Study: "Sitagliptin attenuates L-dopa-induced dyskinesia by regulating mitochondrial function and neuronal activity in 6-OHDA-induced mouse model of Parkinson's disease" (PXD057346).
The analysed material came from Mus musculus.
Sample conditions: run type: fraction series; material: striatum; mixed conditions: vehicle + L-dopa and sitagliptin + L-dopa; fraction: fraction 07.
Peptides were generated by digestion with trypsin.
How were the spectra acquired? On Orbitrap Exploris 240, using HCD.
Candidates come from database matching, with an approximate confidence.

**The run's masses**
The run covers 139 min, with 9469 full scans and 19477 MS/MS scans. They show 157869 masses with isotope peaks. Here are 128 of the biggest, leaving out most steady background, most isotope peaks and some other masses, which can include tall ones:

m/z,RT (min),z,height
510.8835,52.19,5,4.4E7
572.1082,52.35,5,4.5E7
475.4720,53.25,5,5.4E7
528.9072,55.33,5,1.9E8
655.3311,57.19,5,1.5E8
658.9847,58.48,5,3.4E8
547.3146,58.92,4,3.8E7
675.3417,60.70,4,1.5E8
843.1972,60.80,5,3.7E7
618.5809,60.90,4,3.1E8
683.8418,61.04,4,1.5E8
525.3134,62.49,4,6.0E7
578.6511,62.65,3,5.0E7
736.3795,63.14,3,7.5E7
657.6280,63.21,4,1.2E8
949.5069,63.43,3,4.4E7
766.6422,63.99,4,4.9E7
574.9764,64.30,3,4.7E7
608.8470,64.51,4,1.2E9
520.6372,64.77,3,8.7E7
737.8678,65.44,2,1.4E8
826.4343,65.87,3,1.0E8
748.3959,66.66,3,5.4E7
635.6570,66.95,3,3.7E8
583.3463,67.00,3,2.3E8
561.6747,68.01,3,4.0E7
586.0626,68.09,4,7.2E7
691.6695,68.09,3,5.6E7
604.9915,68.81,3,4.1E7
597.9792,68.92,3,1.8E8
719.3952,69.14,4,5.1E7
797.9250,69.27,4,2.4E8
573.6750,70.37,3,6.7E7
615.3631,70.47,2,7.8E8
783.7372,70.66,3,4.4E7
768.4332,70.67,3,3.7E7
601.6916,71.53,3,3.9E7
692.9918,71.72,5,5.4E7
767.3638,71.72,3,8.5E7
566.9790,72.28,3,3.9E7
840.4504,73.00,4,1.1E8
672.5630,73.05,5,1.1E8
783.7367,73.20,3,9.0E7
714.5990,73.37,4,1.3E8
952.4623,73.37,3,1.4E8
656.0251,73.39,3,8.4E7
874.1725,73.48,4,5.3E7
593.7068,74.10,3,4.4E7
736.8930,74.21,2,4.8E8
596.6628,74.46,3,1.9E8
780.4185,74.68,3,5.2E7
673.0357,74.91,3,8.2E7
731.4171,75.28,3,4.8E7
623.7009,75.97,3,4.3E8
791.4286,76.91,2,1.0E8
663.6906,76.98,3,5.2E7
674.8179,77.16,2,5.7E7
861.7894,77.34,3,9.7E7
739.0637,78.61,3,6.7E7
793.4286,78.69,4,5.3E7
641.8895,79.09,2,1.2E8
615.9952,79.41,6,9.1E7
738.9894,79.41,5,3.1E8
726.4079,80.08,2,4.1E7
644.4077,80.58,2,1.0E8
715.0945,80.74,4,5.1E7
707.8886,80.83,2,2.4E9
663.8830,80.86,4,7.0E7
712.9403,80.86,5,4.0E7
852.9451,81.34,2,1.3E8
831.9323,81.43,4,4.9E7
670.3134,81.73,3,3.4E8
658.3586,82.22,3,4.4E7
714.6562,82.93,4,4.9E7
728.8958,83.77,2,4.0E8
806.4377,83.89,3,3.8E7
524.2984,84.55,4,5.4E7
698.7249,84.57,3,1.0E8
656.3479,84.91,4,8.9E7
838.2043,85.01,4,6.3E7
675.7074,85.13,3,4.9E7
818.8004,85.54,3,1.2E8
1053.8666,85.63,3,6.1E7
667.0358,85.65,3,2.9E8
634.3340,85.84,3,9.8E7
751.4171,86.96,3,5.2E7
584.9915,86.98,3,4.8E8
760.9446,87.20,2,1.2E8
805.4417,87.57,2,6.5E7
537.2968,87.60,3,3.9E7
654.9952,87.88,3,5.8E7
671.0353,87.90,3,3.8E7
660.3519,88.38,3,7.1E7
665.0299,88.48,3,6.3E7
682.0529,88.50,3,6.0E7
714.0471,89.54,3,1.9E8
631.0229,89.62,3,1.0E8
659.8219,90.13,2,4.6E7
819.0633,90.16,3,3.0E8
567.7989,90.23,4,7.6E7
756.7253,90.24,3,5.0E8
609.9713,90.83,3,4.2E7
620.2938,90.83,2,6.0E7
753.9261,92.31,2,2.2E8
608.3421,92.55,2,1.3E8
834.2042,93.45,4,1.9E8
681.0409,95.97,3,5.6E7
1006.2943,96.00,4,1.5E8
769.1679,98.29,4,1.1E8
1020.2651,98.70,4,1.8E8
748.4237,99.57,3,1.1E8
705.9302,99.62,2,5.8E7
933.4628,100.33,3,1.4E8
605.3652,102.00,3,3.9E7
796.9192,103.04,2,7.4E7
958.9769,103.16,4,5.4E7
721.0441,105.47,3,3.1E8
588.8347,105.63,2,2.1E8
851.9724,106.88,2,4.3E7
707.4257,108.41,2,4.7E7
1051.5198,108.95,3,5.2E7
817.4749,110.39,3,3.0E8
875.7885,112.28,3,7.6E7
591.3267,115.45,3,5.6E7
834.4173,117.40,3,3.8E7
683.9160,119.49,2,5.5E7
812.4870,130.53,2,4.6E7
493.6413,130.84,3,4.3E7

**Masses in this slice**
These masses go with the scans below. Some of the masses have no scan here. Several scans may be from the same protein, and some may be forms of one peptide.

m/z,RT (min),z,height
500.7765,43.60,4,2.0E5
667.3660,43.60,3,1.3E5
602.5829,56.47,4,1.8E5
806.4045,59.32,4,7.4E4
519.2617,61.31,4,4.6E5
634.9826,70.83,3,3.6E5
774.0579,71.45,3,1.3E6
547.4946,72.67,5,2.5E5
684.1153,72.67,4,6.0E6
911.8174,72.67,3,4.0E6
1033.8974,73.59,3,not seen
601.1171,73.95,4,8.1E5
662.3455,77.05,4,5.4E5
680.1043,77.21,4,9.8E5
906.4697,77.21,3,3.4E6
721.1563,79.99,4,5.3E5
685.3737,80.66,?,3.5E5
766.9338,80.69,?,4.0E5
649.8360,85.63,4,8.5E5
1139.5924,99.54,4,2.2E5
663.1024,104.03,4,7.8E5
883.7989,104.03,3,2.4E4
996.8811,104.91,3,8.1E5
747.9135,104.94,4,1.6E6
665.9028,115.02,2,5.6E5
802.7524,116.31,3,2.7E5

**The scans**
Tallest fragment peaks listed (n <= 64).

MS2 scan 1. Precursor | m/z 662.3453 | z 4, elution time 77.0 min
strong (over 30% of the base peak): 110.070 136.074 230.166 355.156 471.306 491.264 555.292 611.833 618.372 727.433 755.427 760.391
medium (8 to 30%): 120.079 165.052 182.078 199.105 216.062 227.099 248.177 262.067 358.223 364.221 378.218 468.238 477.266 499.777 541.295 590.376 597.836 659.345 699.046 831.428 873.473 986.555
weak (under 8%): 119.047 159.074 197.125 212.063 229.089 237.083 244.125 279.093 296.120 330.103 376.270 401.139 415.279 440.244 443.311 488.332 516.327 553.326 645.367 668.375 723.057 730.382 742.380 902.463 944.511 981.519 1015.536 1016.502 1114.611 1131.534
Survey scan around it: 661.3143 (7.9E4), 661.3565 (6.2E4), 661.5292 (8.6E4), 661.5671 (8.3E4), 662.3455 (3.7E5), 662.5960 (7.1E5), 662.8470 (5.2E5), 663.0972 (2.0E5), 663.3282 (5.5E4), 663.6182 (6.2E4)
ID: (tmt)-QLFHPEQLITGK(tmt)EDAANNY
Certainty: secure
Lower-ranked matches: nothing close
From: Tubulin alpha-1A chain (Tuba1a, P68369) (or a close relative)
Fragment annotation: 110.070 (immonium H); 120.079 (immonium F); 136.074 (immonium Y); 159.074 (int. TG); 182.078 (y1); 199.105 (int. PE-CO); 227.099 (int. PE); 229.089 (int. NN); 230.166 (cleaved tag); 279.093 (y2-NH3); 296.120 (y2); 355.156 (int. PEQ); 358.223 (b1); 378.218 (b4++); 415.279 (int. GK(tmt)); 443.311 (a2); 468.238 (int. PEQL); 471.306 (b2); 491.264 (b6++); 516.327 (int. TGK(tmt)); 555.292 (b7++); 590.376 (a3); 611.833 (b8++); 618.372 (b3); 645.367 (int. TGK(tmt)E); 659.345 (int. GK(tmt)ED); 668.375 (b9++); 699.046 (b14+++); 727.433 (a4); 755.427 (b4); 760.391 (y12-H2O++); 981.519 (b6)

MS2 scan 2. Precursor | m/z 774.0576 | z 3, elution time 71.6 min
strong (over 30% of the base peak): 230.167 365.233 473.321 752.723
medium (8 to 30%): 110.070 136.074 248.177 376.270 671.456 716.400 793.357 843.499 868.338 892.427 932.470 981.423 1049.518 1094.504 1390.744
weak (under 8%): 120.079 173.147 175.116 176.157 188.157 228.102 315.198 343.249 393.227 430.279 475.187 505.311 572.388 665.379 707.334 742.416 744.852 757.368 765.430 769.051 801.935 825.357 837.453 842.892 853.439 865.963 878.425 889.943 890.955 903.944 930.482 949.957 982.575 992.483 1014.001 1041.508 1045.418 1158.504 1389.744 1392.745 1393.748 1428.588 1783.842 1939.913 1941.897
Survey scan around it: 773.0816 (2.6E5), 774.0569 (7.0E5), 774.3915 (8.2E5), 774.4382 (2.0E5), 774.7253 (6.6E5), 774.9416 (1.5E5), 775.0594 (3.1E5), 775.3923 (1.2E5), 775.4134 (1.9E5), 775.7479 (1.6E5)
ID: unidentified

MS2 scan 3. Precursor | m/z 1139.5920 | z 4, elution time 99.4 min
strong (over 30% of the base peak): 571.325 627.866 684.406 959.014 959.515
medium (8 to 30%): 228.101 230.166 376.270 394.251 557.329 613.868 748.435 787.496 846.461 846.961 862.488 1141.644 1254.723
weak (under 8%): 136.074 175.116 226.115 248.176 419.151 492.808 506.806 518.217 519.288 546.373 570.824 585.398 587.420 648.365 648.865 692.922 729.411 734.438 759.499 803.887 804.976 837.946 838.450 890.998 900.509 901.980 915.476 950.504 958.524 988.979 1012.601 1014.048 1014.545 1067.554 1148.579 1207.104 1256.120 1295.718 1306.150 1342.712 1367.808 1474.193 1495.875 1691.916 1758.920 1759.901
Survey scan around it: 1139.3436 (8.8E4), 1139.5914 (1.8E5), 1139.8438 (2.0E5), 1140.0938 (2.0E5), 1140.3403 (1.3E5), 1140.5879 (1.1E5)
ID: (tmt)-K(tmt)AEPQELLQLDGYTVDYTDPQPGLEGGRAFFNAVK(tmt) selected as M+1
Certainty: probable
Lower-ranked matches: nothing close
From: Calcium-dependent secretion activator 1 (Cadps, Q80TJ1)
Fragment annotation: 136.074 (immonium Y); 226.115 (int. PQ); 230.166 (cleaved tag); 376.270 (y1); 394.251 (b3++); 506.806 (b5++); 546.373 (y3); 571.325 (b6++); 587.420 (b1); 627.866 (b7++); 648.365 (y10++); 648.865 (y10++ 13C); 684.406 (b8++); 748.435 (b9++); 759.499 (a3); 787.496 (b3); 804.976 (b10++); 837.946 (y14-NH3++); 838.450 (y14-NH3++ 13C); 846.461 (y14++); 846.961 (y14++ 13C); 862.488 (b11++); 890.998 (b12++); 901.980 (y15-NH3++); 950.504 (y16-NH3++); 959.014 (y16++); 959.515 (y16++ 13C); 1012.601 (b5); 1014.048 (b14-H2O++); 1014.545 (b14-NH3++); 1141.644 (b6); 1148.579 (y19++); 1254.723 (b7); 1295.718 (y10); 1306.150 (y22++); 1367.808 (b8); 1495.875 (b9); 1691.916 (y14)

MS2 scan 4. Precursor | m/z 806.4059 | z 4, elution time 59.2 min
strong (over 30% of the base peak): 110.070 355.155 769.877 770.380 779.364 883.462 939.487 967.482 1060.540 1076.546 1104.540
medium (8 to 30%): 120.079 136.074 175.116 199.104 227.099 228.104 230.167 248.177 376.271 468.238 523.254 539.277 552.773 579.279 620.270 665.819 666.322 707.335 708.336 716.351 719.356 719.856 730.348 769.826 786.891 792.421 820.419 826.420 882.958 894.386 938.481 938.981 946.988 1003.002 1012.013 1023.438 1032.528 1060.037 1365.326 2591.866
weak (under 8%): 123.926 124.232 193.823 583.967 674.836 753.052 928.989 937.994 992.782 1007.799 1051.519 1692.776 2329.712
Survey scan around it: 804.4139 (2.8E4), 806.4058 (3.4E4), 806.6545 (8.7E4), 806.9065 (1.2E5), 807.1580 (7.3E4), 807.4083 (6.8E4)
ID: TGTYRQLFHPEQLITGK(tmt)EDAANNYAR
Certainty: secure
Lower-ranked matches: nothing close
From: Tubulin alpha-1A chain (Tuba1a, P68369) (or a close relative)
Fragment annotation: 110.070 (immonium H); 120.079 (immonium F); 136.074 (immonium Y); 175.116 (y1); 199.104 (int. PE-CO); 227.099 (int. PE); 230.167 (cleaved tag); 355.155 (int. PEQ); 468.238 (int. PEQL); 523.254 (y4); 552.773 (b9++); 579.279 (b5); 620.270 (y5-NH3); 665.819 (b11++); 666.322 (b11++ 13C); 707.335 (b6); 708.336 (y6); 719.356 (y11++); 719.856 (y11++ 13C); 769.877 (y12++); 770.380 (y12++ 13C); 779.364 (y7); 792.421 (a7); 820.419 (b7); 826.420 (y13++); 882.958 (y14++); 883.462 (y14++ 13C); 894.386 (y8); 938.481 (y15-NH3++); 938.981 (y15-NH3++ 13C); 939.487 (a8); 946.988 (y15++); 967.482 (b8); 1003.002 (y16-NH3++); 1023.438 (y9); 1051.519 (y17-NH3++); 1060.037 (y17++); 1076.546 (a9); 1104.540 (b9)

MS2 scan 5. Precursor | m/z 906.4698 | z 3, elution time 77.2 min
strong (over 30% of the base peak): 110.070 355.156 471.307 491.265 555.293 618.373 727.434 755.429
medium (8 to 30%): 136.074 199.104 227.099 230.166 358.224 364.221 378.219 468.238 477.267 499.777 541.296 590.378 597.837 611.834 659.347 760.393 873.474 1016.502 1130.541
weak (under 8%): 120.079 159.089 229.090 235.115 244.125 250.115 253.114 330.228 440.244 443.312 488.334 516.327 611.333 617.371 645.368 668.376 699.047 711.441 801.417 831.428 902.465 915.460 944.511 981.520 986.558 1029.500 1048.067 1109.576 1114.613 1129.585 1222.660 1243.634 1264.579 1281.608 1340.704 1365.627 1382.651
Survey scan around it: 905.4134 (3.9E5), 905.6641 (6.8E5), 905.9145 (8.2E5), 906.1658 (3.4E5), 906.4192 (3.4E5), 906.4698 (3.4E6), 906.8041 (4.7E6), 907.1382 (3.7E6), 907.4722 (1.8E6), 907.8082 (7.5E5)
Compared with scan 1, the neutral mass is about 71.04 Da heavier. Shared peaks include scan 1's b3, b4, b4++, b6, b6++, b7++, b8++ and b9++. Shifted by that mass: scan 1's y1 to 253.114 (y2 here).
ID: (tmt)-QLFHPEQLITGK(tmt)EDAANNYA
Certainty: secure
Lower-ranked matches: nothing close
From: Tubulin alpha-1A chain (Tuba1a, P68369) (or a close relative)
Fragment annotation: 110.070 (immonium H); 120.079 (immonium F); 136.074 (immonium Y); 199.104 (int. PE-CO); 227.099 (int. PE); 229.090 (int. NN); 230.166 (cleaved tag); 235.115 (int. HP); 253.114 (y2); 330.228 (a1); 355.156 (int. PEQ); 358.224 (b1); 378.219 (b4++); 443.312 (a2); 468.238 (int. PEQL); 471.307 (b2); 491.265 (b6++); 516.327 (int. TGK(tmt)); 555.293 (b7++); 590.378 (a3); 611.834 (b8++); 618.373 (b3); 645.368 (int. TGK(tmt)E); 659.347 (int. GK(tmt)ED); 668.376 (b9++); 727.434 (a4); 755.429 (b4); 981.520 (b6); 1048.067 (b14++); 1109.576 (b7); 1222.660 (b8); 1264.579 (y10-NH3); 1281.608 (y10); 1365.627 (y11-NH3); 1382.651 (y11)

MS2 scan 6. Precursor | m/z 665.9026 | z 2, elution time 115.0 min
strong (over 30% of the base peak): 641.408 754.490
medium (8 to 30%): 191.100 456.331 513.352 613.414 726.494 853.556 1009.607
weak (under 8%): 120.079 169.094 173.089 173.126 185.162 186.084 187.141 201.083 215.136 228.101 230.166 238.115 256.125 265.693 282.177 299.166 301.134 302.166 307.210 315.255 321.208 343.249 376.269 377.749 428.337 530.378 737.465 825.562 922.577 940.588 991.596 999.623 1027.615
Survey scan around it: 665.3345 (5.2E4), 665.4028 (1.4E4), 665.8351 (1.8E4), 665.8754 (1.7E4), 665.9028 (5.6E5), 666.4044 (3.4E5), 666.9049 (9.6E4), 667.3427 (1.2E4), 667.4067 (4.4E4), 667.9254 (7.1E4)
ID: (tmt)-LIGQIVSSITA
Certainty: secure
Lower-ranked matches: nothing close
From: Tubulin alpha-1A chain (Tuba1a, P68369) (or a close relative)
Fragment annotation: 173.089 (y2-H2O); 186.084 (int. GQ); 187.141 (int. IT-CO); 191.100 (y2); 215.136 (int. IT); 230.166 (cleaved tag); 299.166 (int. IGQ); 302.166 (int. SIT); 315.255 (a1); 343.249 (b1); 428.337 (a2); 456.331 (b2); 513.352 (b3); 613.414 (a4); 641.408 (b4); 726.494 (a5); 737.465 (b5-NH3); 754.490 (b5); 825.562 (a6); 853.556 (b6); 922.577 (b7-H2O); 940.588 (b7); 999.623 (a8); 1009.607 (b8-H2O); 1027.615 (b8)

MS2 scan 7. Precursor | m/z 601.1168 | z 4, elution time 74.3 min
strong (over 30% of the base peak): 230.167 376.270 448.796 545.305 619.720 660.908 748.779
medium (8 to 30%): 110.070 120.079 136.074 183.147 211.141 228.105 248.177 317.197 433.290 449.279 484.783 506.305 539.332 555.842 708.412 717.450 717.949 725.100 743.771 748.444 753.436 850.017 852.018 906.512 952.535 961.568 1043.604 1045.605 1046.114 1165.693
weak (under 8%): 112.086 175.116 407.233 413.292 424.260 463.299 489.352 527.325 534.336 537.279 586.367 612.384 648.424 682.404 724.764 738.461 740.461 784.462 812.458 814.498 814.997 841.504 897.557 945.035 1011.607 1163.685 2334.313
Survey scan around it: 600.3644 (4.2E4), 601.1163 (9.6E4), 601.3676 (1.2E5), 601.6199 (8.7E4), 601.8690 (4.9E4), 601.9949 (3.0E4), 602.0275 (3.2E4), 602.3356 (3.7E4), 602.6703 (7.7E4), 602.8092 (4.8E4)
ID: (tmt)-SIDGPIRLPIVDK(tmt)YK(tmt)
Certainty: secure
Lower-ranked matches: nothing close
From: Eukaryotic peptide chain release factor GTP-binding subunit ERF3B (Gspt2, Q149F3)
Fragment annotation: 112.086 (immonium R-NH3); 136.074 (immonium Y); 183.147 (int. PI-CO); 211.141 (int. PI); 230.167 (cleaved tag); 317.197 (b1); 376.270 (y1); 424.260 (int. GPIR); 448.796 (y3++); 484.783 (b7++); 506.305 (y4++); 539.332 (y2); 545.305 (b3); 555.842 (y5++); 612.384 (y6++); 619.720 (y12+++); 660.908 (y7++); 717.450 (y8++); 717.949 (y8++ 13C); 753.436 (b12++); 784.462 (a6); 812.458 (b6); 1011.607 (y4)

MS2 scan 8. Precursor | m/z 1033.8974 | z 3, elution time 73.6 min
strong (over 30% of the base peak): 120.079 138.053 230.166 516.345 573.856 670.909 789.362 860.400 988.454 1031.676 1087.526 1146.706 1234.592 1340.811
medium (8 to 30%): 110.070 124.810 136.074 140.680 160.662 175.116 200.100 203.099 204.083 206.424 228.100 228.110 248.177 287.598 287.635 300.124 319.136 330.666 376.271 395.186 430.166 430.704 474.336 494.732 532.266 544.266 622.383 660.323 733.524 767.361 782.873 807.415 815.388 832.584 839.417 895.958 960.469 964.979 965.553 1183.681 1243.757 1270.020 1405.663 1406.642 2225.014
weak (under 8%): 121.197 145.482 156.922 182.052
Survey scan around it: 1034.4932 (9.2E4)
ID: (tmt)-AAC(cam)QEAQVFGNQLIPPN(deam)AQVK(tmt)K(tmt)
Certainty: secure
Lower-ranked matches: nothing close
From: Acylglycerol kinase, mitochondrial (Agk, Q9ESW4)
Fragment annotation: 120.079 (immonium F); 200.100 (int. AQ); 230.166 (cleaved tag); 300.124 (int. GNQ); 319.136 (int. FGN); 376.271 (y1); 516.345 (y5++); 532.266 (b3); 573.856 (y6++); 622.383 (y7++); 660.323 (b4); 670.909 (y8++); 733.524 (y2); 789.362 (b5); 832.584 (y3); 860.400 (b6); 988.454 (b7); 1031.676 (y5); 1087.526 (b8); 1146.706 (y6); 1234.592 (b9); 1243.757 (y7); 1340.811 (y8); 1405.663 (b11)

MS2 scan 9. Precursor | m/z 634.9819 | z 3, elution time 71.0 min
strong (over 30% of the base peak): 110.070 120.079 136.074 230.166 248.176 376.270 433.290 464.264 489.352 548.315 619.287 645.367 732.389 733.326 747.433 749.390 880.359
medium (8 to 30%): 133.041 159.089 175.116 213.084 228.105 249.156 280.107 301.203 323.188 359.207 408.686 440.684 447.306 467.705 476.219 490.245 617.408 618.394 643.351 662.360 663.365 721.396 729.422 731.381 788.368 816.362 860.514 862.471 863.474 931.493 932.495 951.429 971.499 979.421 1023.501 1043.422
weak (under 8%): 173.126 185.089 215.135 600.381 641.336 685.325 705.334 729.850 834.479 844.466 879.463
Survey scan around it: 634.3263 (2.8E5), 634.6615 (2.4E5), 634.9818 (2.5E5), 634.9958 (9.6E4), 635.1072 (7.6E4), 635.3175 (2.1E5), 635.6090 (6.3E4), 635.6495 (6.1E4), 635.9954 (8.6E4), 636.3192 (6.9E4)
ID: (tmt)-EMENM(ox)YIEELK(tmt)
Certainty: secure
Lower-ranked matches: nothing close
From: Calcium-dependent secretion activator 1 (Cadps, Q80TJ1)
Fragment annotation: 136.074 (immonium Y); 230.166 (cleaved tag); 359.207 (b1); 376.270 (y1); 489.352 (y2); 490.245 (b2); 600.381 (y3-H2O); 618.394 (y3); 619.287 (b3); 705.334 (a4); 729.422 (y4-H2O); 733.326 (b4); 747.433 (y4); 816.362 (b5-CH4SO); 860.514 (y5); 880.359 (b5); 979.421 (b6-CH4SO); 1043.422 (b6)

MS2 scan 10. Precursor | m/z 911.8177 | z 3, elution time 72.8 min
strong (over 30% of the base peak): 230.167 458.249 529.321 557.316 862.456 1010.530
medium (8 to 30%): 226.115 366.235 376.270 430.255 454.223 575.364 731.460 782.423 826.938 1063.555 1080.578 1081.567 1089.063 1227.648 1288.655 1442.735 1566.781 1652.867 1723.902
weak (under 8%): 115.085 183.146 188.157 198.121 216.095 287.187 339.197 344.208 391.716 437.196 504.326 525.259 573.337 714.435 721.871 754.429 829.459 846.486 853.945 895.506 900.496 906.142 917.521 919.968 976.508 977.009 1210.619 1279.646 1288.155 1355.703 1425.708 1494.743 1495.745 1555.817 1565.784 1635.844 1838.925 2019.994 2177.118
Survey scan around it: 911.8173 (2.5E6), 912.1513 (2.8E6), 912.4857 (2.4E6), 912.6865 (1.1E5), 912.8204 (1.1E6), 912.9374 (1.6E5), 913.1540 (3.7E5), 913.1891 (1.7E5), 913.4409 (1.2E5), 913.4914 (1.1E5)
ID: (tmt)-GGNVPQLDAPISQFYADRAQK(tmt)
Certainty: secure
Lower-ranked matches: nothing close
From: a variant or close relative of Calcium-dependent secretion activator 1 (Cadps, Q80TJ1)
Fragment annotation: 198.121 (int. PQ-CO); 216.095 (int. SQ); 226.115 (int. PQ); 230.167 (cleaved tag); 287.187 (b1); 339.197 (int. PQL); 344.208 (b2); 366.235 (y4++); 376.270 (y1); 430.255 (a3); 454.223 (int. PQLD); 458.249 (b3); 504.326 (y2); 525.259 (int. PQLDA); 529.321 (a4); 557.316 (b4); 575.364 (y3); 714.435 (y4-NH3); 721.871 (y10++); 731.460 (y4); 754.429 (a6); 782.423 (b6); 826.938 (y12++); 829.459 (y5-NH3); 846.486 (y5); 853.945 (y13-NH3++); 862.456 (y13++); 895.506 (b7); 900.496 (y6-NH3); 906.142 (p-NH3+++); 917.521 (y6); 919.968 (y14++); 976.508 (y15++); 977.009 (y15++ 13C); 1010.530 (b8); 1063.555 (b9-H2O); 1080.578 (y7); 1081.567 (b9); 1089.063 (y17++); 1210.619 (y8-NH3); 1227.648 (y8); 1355.703 (y9); 1425.708 (y10-NH3); 1442.735 (y10); 1555.817 (y11); 1635.844 (b14-H2O); 1652.867 (y12); 1723.902 (y13); 1838.925 (y14); 2177.118 (y17)

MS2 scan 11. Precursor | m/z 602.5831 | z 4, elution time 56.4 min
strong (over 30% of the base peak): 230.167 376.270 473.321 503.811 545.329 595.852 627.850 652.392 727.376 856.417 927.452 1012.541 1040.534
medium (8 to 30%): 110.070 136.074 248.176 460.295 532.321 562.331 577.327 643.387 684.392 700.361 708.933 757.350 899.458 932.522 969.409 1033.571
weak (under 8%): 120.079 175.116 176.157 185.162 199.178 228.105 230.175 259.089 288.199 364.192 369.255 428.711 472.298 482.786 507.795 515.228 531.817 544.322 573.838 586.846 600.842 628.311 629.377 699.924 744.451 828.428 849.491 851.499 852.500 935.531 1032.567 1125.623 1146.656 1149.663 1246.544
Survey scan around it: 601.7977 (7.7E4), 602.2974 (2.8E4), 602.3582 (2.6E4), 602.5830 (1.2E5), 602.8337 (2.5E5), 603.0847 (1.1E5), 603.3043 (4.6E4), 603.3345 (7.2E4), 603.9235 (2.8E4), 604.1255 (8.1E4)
ID: VIRGWDEALLTM(ox)SK(tmt)GEK(tmt)
Certainty: secure
Lower-ranked matches: nothing close
From: Peptidyl-prolyl cis-trans isomerase FKBP3 (Fkbp3, Q62446)
Fragment annotation: 185.162 (a2); 230.167 (cleaved tag); 364.192 (b6++); 369.255 (b3); 376.270 (y1); 428.711 (b7++); 460.295 (y4++); 503.811 (y5++); 515.228 (int. RGWD); 544.322 (y3-H2O); 545.329 (y6-CH4SO++); 562.331 (y3); 577.327 (y6++); 595.852 (y7-CH4SO++); 627.850 (y7++); 652.392 (y8-CH4SO++); 684.392 (y8++); 727.376 (b6); 828.428 (a7); 856.417 (b7); 899.458 (a8); 927.452 (b8); 1012.541 (a9); 1040.534 (b9)

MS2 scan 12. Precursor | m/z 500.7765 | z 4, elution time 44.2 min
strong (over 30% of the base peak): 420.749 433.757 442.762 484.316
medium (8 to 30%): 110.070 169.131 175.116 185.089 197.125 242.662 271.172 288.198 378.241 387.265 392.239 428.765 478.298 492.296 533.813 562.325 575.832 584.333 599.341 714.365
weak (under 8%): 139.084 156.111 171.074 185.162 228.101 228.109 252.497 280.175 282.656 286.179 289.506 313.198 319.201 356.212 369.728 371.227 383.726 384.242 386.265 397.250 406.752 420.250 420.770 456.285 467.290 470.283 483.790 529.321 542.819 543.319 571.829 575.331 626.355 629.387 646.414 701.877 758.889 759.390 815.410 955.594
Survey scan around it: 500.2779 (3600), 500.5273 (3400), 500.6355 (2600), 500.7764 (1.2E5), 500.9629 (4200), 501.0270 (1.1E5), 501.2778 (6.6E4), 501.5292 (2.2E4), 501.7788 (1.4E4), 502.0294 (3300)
ID: (tmt)-RIFHTVTTTDDPVIR
Certainty: secure
Lower-ranked matches: nothing close
From: Eukaryotic translation initiation factor 3 subunit D (Eif3d, O70194)
Fragment annotation: 110.070 (immonium H); 169.131 (int. PV-CO); 175.116 (y1); 197.125 (int. PV); 242.662 (y4++); 271.172 (y2-NH3); 288.198 (y2); 383.726 (b4-NH3++); 386.265 (b1); 387.265 (y3); 392.239 (b4++); 433.757 (b5-H2O++); 442.762 (b5++); 467.290 (y4-NH3); 484.316 (y4); 492.296 (b6++); 533.813 (b7-H2O++); 542.819 (b7++); 543.319 (b7++ 13C); 584.333 (b8-H2O++); 599.341 (y5); 629.387 (b3-NH3); 646.414 (b3); 714.365 (y6); 758.889 (b11++); 759.390 (b11++ 13C); 815.410 (y7)

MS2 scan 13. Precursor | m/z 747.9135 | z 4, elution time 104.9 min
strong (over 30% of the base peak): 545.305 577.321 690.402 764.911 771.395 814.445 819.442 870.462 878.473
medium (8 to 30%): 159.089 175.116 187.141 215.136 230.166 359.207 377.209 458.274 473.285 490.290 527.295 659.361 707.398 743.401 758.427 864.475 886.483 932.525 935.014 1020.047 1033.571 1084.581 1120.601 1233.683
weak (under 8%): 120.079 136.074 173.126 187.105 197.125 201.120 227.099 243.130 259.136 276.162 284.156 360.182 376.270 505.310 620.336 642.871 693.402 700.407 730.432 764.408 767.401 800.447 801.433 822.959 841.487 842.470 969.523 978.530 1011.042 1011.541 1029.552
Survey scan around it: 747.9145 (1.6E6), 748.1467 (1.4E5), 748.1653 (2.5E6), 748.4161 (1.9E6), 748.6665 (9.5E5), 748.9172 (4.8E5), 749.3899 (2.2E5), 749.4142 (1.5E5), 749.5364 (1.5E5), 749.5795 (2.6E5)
ID: (tmt)-EVSPEVWK(tmt)DVQLSTIELSITTR
Certainty: secure
Lower-ranked matches: nothing close
From: Acylglycerol kinase, mitochondrial (Agk, Q9ESW4)
Fragment annotation: 159.089 (immonium W); 173.126 (int. LS-CO); 175.116 (y1); 187.105 (int. VS); 187.141 (int. TI-CO); 197.125 (int. TI-H2O); 201.120 (int. LS); 215.136 (int. TI); 227.099 (int. PE); 230.166 (cleaved tag); 243.130 (int. IE); 259.136 (y2-NH3); 276.162 (y2); 284.156 (int. VSP); 359.207 (b1); 360.182 (y3-NH3); 377.209 (y3); 458.274 (b2); 473.285 (int. K(tmt)D); 490.290 (y4); 527.295 (b3-H2O); 545.305 (b3); 577.321 (y5); 659.361 (int. WK(tmt)D); 690.402 (y6); 700.407 (int. K(tmt)DVQ); 707.398 (b8++); 743.401 (p-H2O++++); 758.427 (int. VWK(tmt)D); 764.911 (b9++); 771.395 (b5); 801.433 (y7-H2O); 814.445 (b10++); 819.442 (y7); 842.470 (a6); 870.462 (b6); 878.473 (b11++); 932.525 (y8); 935.014 (b12++); 969.523 (b13-H2O++); 978.530 (b13++); 1020.047 (b14-H2O++); 1033.571 (y9); 1120.601 (y10); 1233.683 (y11)

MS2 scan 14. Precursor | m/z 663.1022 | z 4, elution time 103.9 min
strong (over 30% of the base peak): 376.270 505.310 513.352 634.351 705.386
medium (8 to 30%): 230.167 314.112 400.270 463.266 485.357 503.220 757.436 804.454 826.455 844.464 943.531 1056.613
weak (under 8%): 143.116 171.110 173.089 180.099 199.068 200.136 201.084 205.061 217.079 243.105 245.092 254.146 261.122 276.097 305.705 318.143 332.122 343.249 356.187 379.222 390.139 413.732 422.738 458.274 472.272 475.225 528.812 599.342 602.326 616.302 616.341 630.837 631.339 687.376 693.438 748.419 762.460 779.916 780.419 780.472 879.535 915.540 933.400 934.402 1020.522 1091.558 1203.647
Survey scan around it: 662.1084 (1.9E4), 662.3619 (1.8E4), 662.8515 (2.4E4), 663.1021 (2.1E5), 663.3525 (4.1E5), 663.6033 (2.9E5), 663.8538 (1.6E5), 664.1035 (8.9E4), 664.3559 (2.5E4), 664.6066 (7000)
ID: (tmt)-LGIPM(ox)SVLM(ox)GANIASEVAEEK(tmt)
Certainty: secure
Lower-ranked matches: nothing close
From: Glycerol-3-phosphate dehydrogenase [NAD(+)], cytoplasmic (Gpd1, P13707)
Fragment annotation: 143.116 (int. GI-CO); 171.110 (int. GI); 173.089 (int. AE-CO); 199.068 (int. SE-H2O); 201.084 (int. AE); 205.061 (int. M(ox)G); 217.079 (int. SE); 230.167 (cleaved tag); 243.105 (int. GAN); 245.092 (int. PM(ox)); 261.122 (int. LM(ox)); 276.097 (int. M(ox)GA); 314.112 (int. PM(ox)S-H2O); 318.143 (int. LM(ox)G); 332.122 (int. PM(ox)S); 343.249 (b1); 356.187 (int. GANI); 376.270 (y1); 390.139 (int. M(ox)GAN); 400.270 (b2); 485.357 (a3); 505.310 (y2); 513.352 (b3); 616.341 (y3-H2O); 634.351 (y3); 687.376 (y4-H2O); 693.438 (b5-CH4SO); 705.386 (y4); 757.436 (b5); 780.472 (b6-CH4SO); 804.454 (y5); 826.455 (b6-H2O); 844.464 (b6); 879.535 (b7-CH4SO); 915.540 (a7); 943.531 (b7); 1020.522 (y7); 1056.613 (b8); 1091.558 (y8); 1203.647 (b9)

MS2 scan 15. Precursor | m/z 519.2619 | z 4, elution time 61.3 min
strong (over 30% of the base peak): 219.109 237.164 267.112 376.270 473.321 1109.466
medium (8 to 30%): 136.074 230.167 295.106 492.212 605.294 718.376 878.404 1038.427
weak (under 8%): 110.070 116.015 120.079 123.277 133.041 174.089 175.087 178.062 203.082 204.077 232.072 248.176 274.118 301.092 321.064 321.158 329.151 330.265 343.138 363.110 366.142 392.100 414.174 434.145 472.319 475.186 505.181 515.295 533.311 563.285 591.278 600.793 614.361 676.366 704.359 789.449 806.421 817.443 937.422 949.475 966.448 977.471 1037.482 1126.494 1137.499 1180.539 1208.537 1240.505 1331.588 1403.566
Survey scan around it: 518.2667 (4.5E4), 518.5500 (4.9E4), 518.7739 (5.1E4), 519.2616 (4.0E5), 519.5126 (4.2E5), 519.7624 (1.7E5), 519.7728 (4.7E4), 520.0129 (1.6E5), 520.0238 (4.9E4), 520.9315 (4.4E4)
ID: YMAC(cam)C(cam)LLYRGDVVPK(tmt)
Certainty: uncertain
Lower-ranked matches: nothing close
From: Tubulin alpha-1A chain (Tuba1a, P68369) (or a close relative), if the peptide is right
Fragment annotation: 133.041 (immonium C(cam)); 136.074 (immonium Y); 175.087 (int. MA-CO); 203.082 (int. MA); 204.077 (int. AC(cam)-CO); 230.167 (cleaved tag); 232.072 (int. AC(cam)); 237.164 (y2++); 267.112 (a2); 274.118 (int. C(cam)L); 295.106 (b2); 321.064 (int. C(cam)C(cam)); 329.151 (int. RGD); 363.110 (int. MAC(cam)); 366.142 (b3); 376.270 (y1); 392.100 (int. AC(cam)C(cam)); 434.145 (int. C(cam)C(cam)L); 473.321 (y2); 492.212 (int. YRGD); 505.181 (int. AC(cam)C(cam)L); 1403.566 (b11)

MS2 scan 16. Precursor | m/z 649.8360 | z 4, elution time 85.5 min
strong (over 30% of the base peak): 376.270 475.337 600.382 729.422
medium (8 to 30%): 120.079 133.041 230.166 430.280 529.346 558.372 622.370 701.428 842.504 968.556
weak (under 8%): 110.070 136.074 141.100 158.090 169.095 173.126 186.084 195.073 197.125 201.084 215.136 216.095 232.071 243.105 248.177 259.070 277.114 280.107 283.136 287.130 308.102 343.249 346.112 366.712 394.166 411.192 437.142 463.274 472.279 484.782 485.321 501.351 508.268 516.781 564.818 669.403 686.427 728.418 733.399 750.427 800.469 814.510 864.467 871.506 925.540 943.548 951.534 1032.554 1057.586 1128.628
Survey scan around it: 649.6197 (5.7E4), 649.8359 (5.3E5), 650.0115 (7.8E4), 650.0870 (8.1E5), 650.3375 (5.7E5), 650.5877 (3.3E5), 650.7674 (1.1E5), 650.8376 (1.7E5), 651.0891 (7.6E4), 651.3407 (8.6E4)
ID: (tmt)-LSVAEITNAC(cam)FEPANQM(ox)VK(tmt)
Certainty: secure
Lower-ranked matches: nothing close
From: Tubulin alpha-1A chain (Tuba1a, P68369) (or a close relative)
Fragment annotation: 120.079 (immonium F); 133.041 (immonium C(cam)); 141.100 (int. PA-CO); 158.090 (int. NA-CO); 169.095 (int. PA); 186.084 (int. NA); 197.125 (int. IT-H2O); 201.084 (int. AE); 215.136 (int. IT); 216.095 (int. TN); 230.166 (cleaved tag); 232.071 (int. AC(cam)); 243.105 (int. NQ); 277.114 (int. FE); 280.107 (int. C(cam)F-CO); 283.136 (int. PAN); 287.130 (int. TNA); 308.102 (int. C(cam)F); 343.249 (b1); 346.112 (int. NAC(cam)); 376.270 (y1); 411.192 (int. PANQ); 430.280 (b2); 437.142 (int. C(cam)FE); 475.337 (y2); 484.782 (y7-CH4SO++); 501.351 (a3); 508.268 (y7-NH3++); 516.781 (y7++); 529.346 (b3); 558.372 (y3-CH4SO); 600.382 (b4); 622.370 (y3); 686.427 (y4-CH4SO); 701.428 (a5); 729.422 (b5); 733.399 (y4-NH3); 750.427 (y4); 800.469 (y5-CH4SO); 814.510 (a6); 842.504 (b6); 864.467 (y5); 871.506 (y6-CH4SO); 925.540 (b7-H2O); 943.548 (b7); 968.556 (y7-CH4SO); 1032.554 (y7); 1057.586 (b8); 1128.628 (b9)

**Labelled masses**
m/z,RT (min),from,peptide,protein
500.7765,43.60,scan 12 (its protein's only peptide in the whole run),(tmt)-RIFHTVTTTDDPVIR,Eif3d (rests on one peptide)
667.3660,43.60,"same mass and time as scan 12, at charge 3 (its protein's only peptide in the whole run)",(tmt)-RIFHTVTTTDDPVIR,Eif3d (rests on one peptide)
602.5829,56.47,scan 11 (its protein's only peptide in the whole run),VIRGWDEALLTM(ox)SK(tmt)GEK(tmt),Fkbp3 (rests on one peptide)
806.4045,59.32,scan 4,TGTYRQLFHPEQLITGK(tmt)EDAANNYAR,Tuba1a (or a close relative)
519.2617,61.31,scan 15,YMAC(cam)C(cam)LLYRGDVVPK(tmt) (uncertain),"Tuba1a (or a close relative), if the peptide is right"
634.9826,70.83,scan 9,(tmt)-EMENM(ox)YIEELK(tmt),Cadps
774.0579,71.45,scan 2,unlabelled,-
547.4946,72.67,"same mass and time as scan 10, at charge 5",(tmt)-GGNVPQLDAPISQFYADRAQK(tmt),a variant or close relative of Cadps
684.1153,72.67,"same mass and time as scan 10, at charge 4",(tmt)-GGNVPQLDAPISQFYADRAQK(tmt),a variant or close relative of Cadps
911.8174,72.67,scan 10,(tmt)-GGNVPQLDAPISQFYADRAQK(tmt),a variant or close relative of Cadps
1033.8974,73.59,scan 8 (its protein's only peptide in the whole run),(tmt)-AAC(cam)QEAQVFGNQLIPPN(deam)AQVK(tmt)K(tmt),Agk (rests on one peptide)
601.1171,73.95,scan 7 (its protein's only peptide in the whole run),(tmt)-SIDGPIRLPIVDK(tmt)YK(tmt),Gspt2 (rests on one peptide)
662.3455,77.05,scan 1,(tmt)-QLFHPEQLITGK(tmt)EDAANNY,Tuba1a (or a close relative)
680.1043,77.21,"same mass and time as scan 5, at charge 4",(tmt)-QLFHPEQLITGK(tmt)EDAANNYA,Tuba1a (or a close relative)
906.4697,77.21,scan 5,(tmt)-QLFHPEQLITGK(tmt)EDAANNYA,Tuba1a (or a close relative)
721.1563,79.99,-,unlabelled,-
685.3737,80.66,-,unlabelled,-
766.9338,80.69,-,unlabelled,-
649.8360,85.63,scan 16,(tmt)-LSVAEITNAC(cam)FEPANQM(ox)VK(tmt),Tuba1a (or a close relative)
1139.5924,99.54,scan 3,(tmt)-K(tmt)AEPQELLQLDGYTVDYTDPQPGLEGGRAFFNAVK(tmt) selected as M+1,Cadps
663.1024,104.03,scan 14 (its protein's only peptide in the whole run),(tmt)-LGIPM(ox)SVLM(ox)GANIASEVAEEK(tmt),Gpd1 (rests on one peptide)
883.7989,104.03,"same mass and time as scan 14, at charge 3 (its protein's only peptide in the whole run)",(tmt)-LGIPM(ox)SVLM(ox)GANIASEVAEEK(tmt),Gpd1 (rests on one peptide)
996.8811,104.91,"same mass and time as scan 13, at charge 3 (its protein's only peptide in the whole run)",(tmt)-EVSPEVWK(tmt)DVQLSTIELSITTR,Agk (rests on one peptide)
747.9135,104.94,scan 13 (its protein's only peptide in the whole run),(tmt)-EVSPEVWK(tmt)DVQLSTIELSITTR,Agk (rests on one peptide)
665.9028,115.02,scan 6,(tmt)-LIGQIVSSITA,Tuba1a (or a close relative)
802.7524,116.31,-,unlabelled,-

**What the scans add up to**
- Scans 1, 4, 5, 6 and 16: 5 peptides of Tubulin alpha-1A chain (Tuba1a, P68369). These scans cover residues 80-105, 230-240 and 286-304 of its 451 residues. Each could also come from a close relative. Scan 15 may belong here too.
- Scans 3, 9 and 10: 3 peptides of Calcium-dependent secretion activator 1 (Cadps, Q80TJ1) or of its close relatives.
- Scans 8 and 13: 2 peptides of Acylglycerol kinase, mitochondrial (Agk, Q9ESW4). These scans cover residues 41-62 and 296-317 of its 421 residues.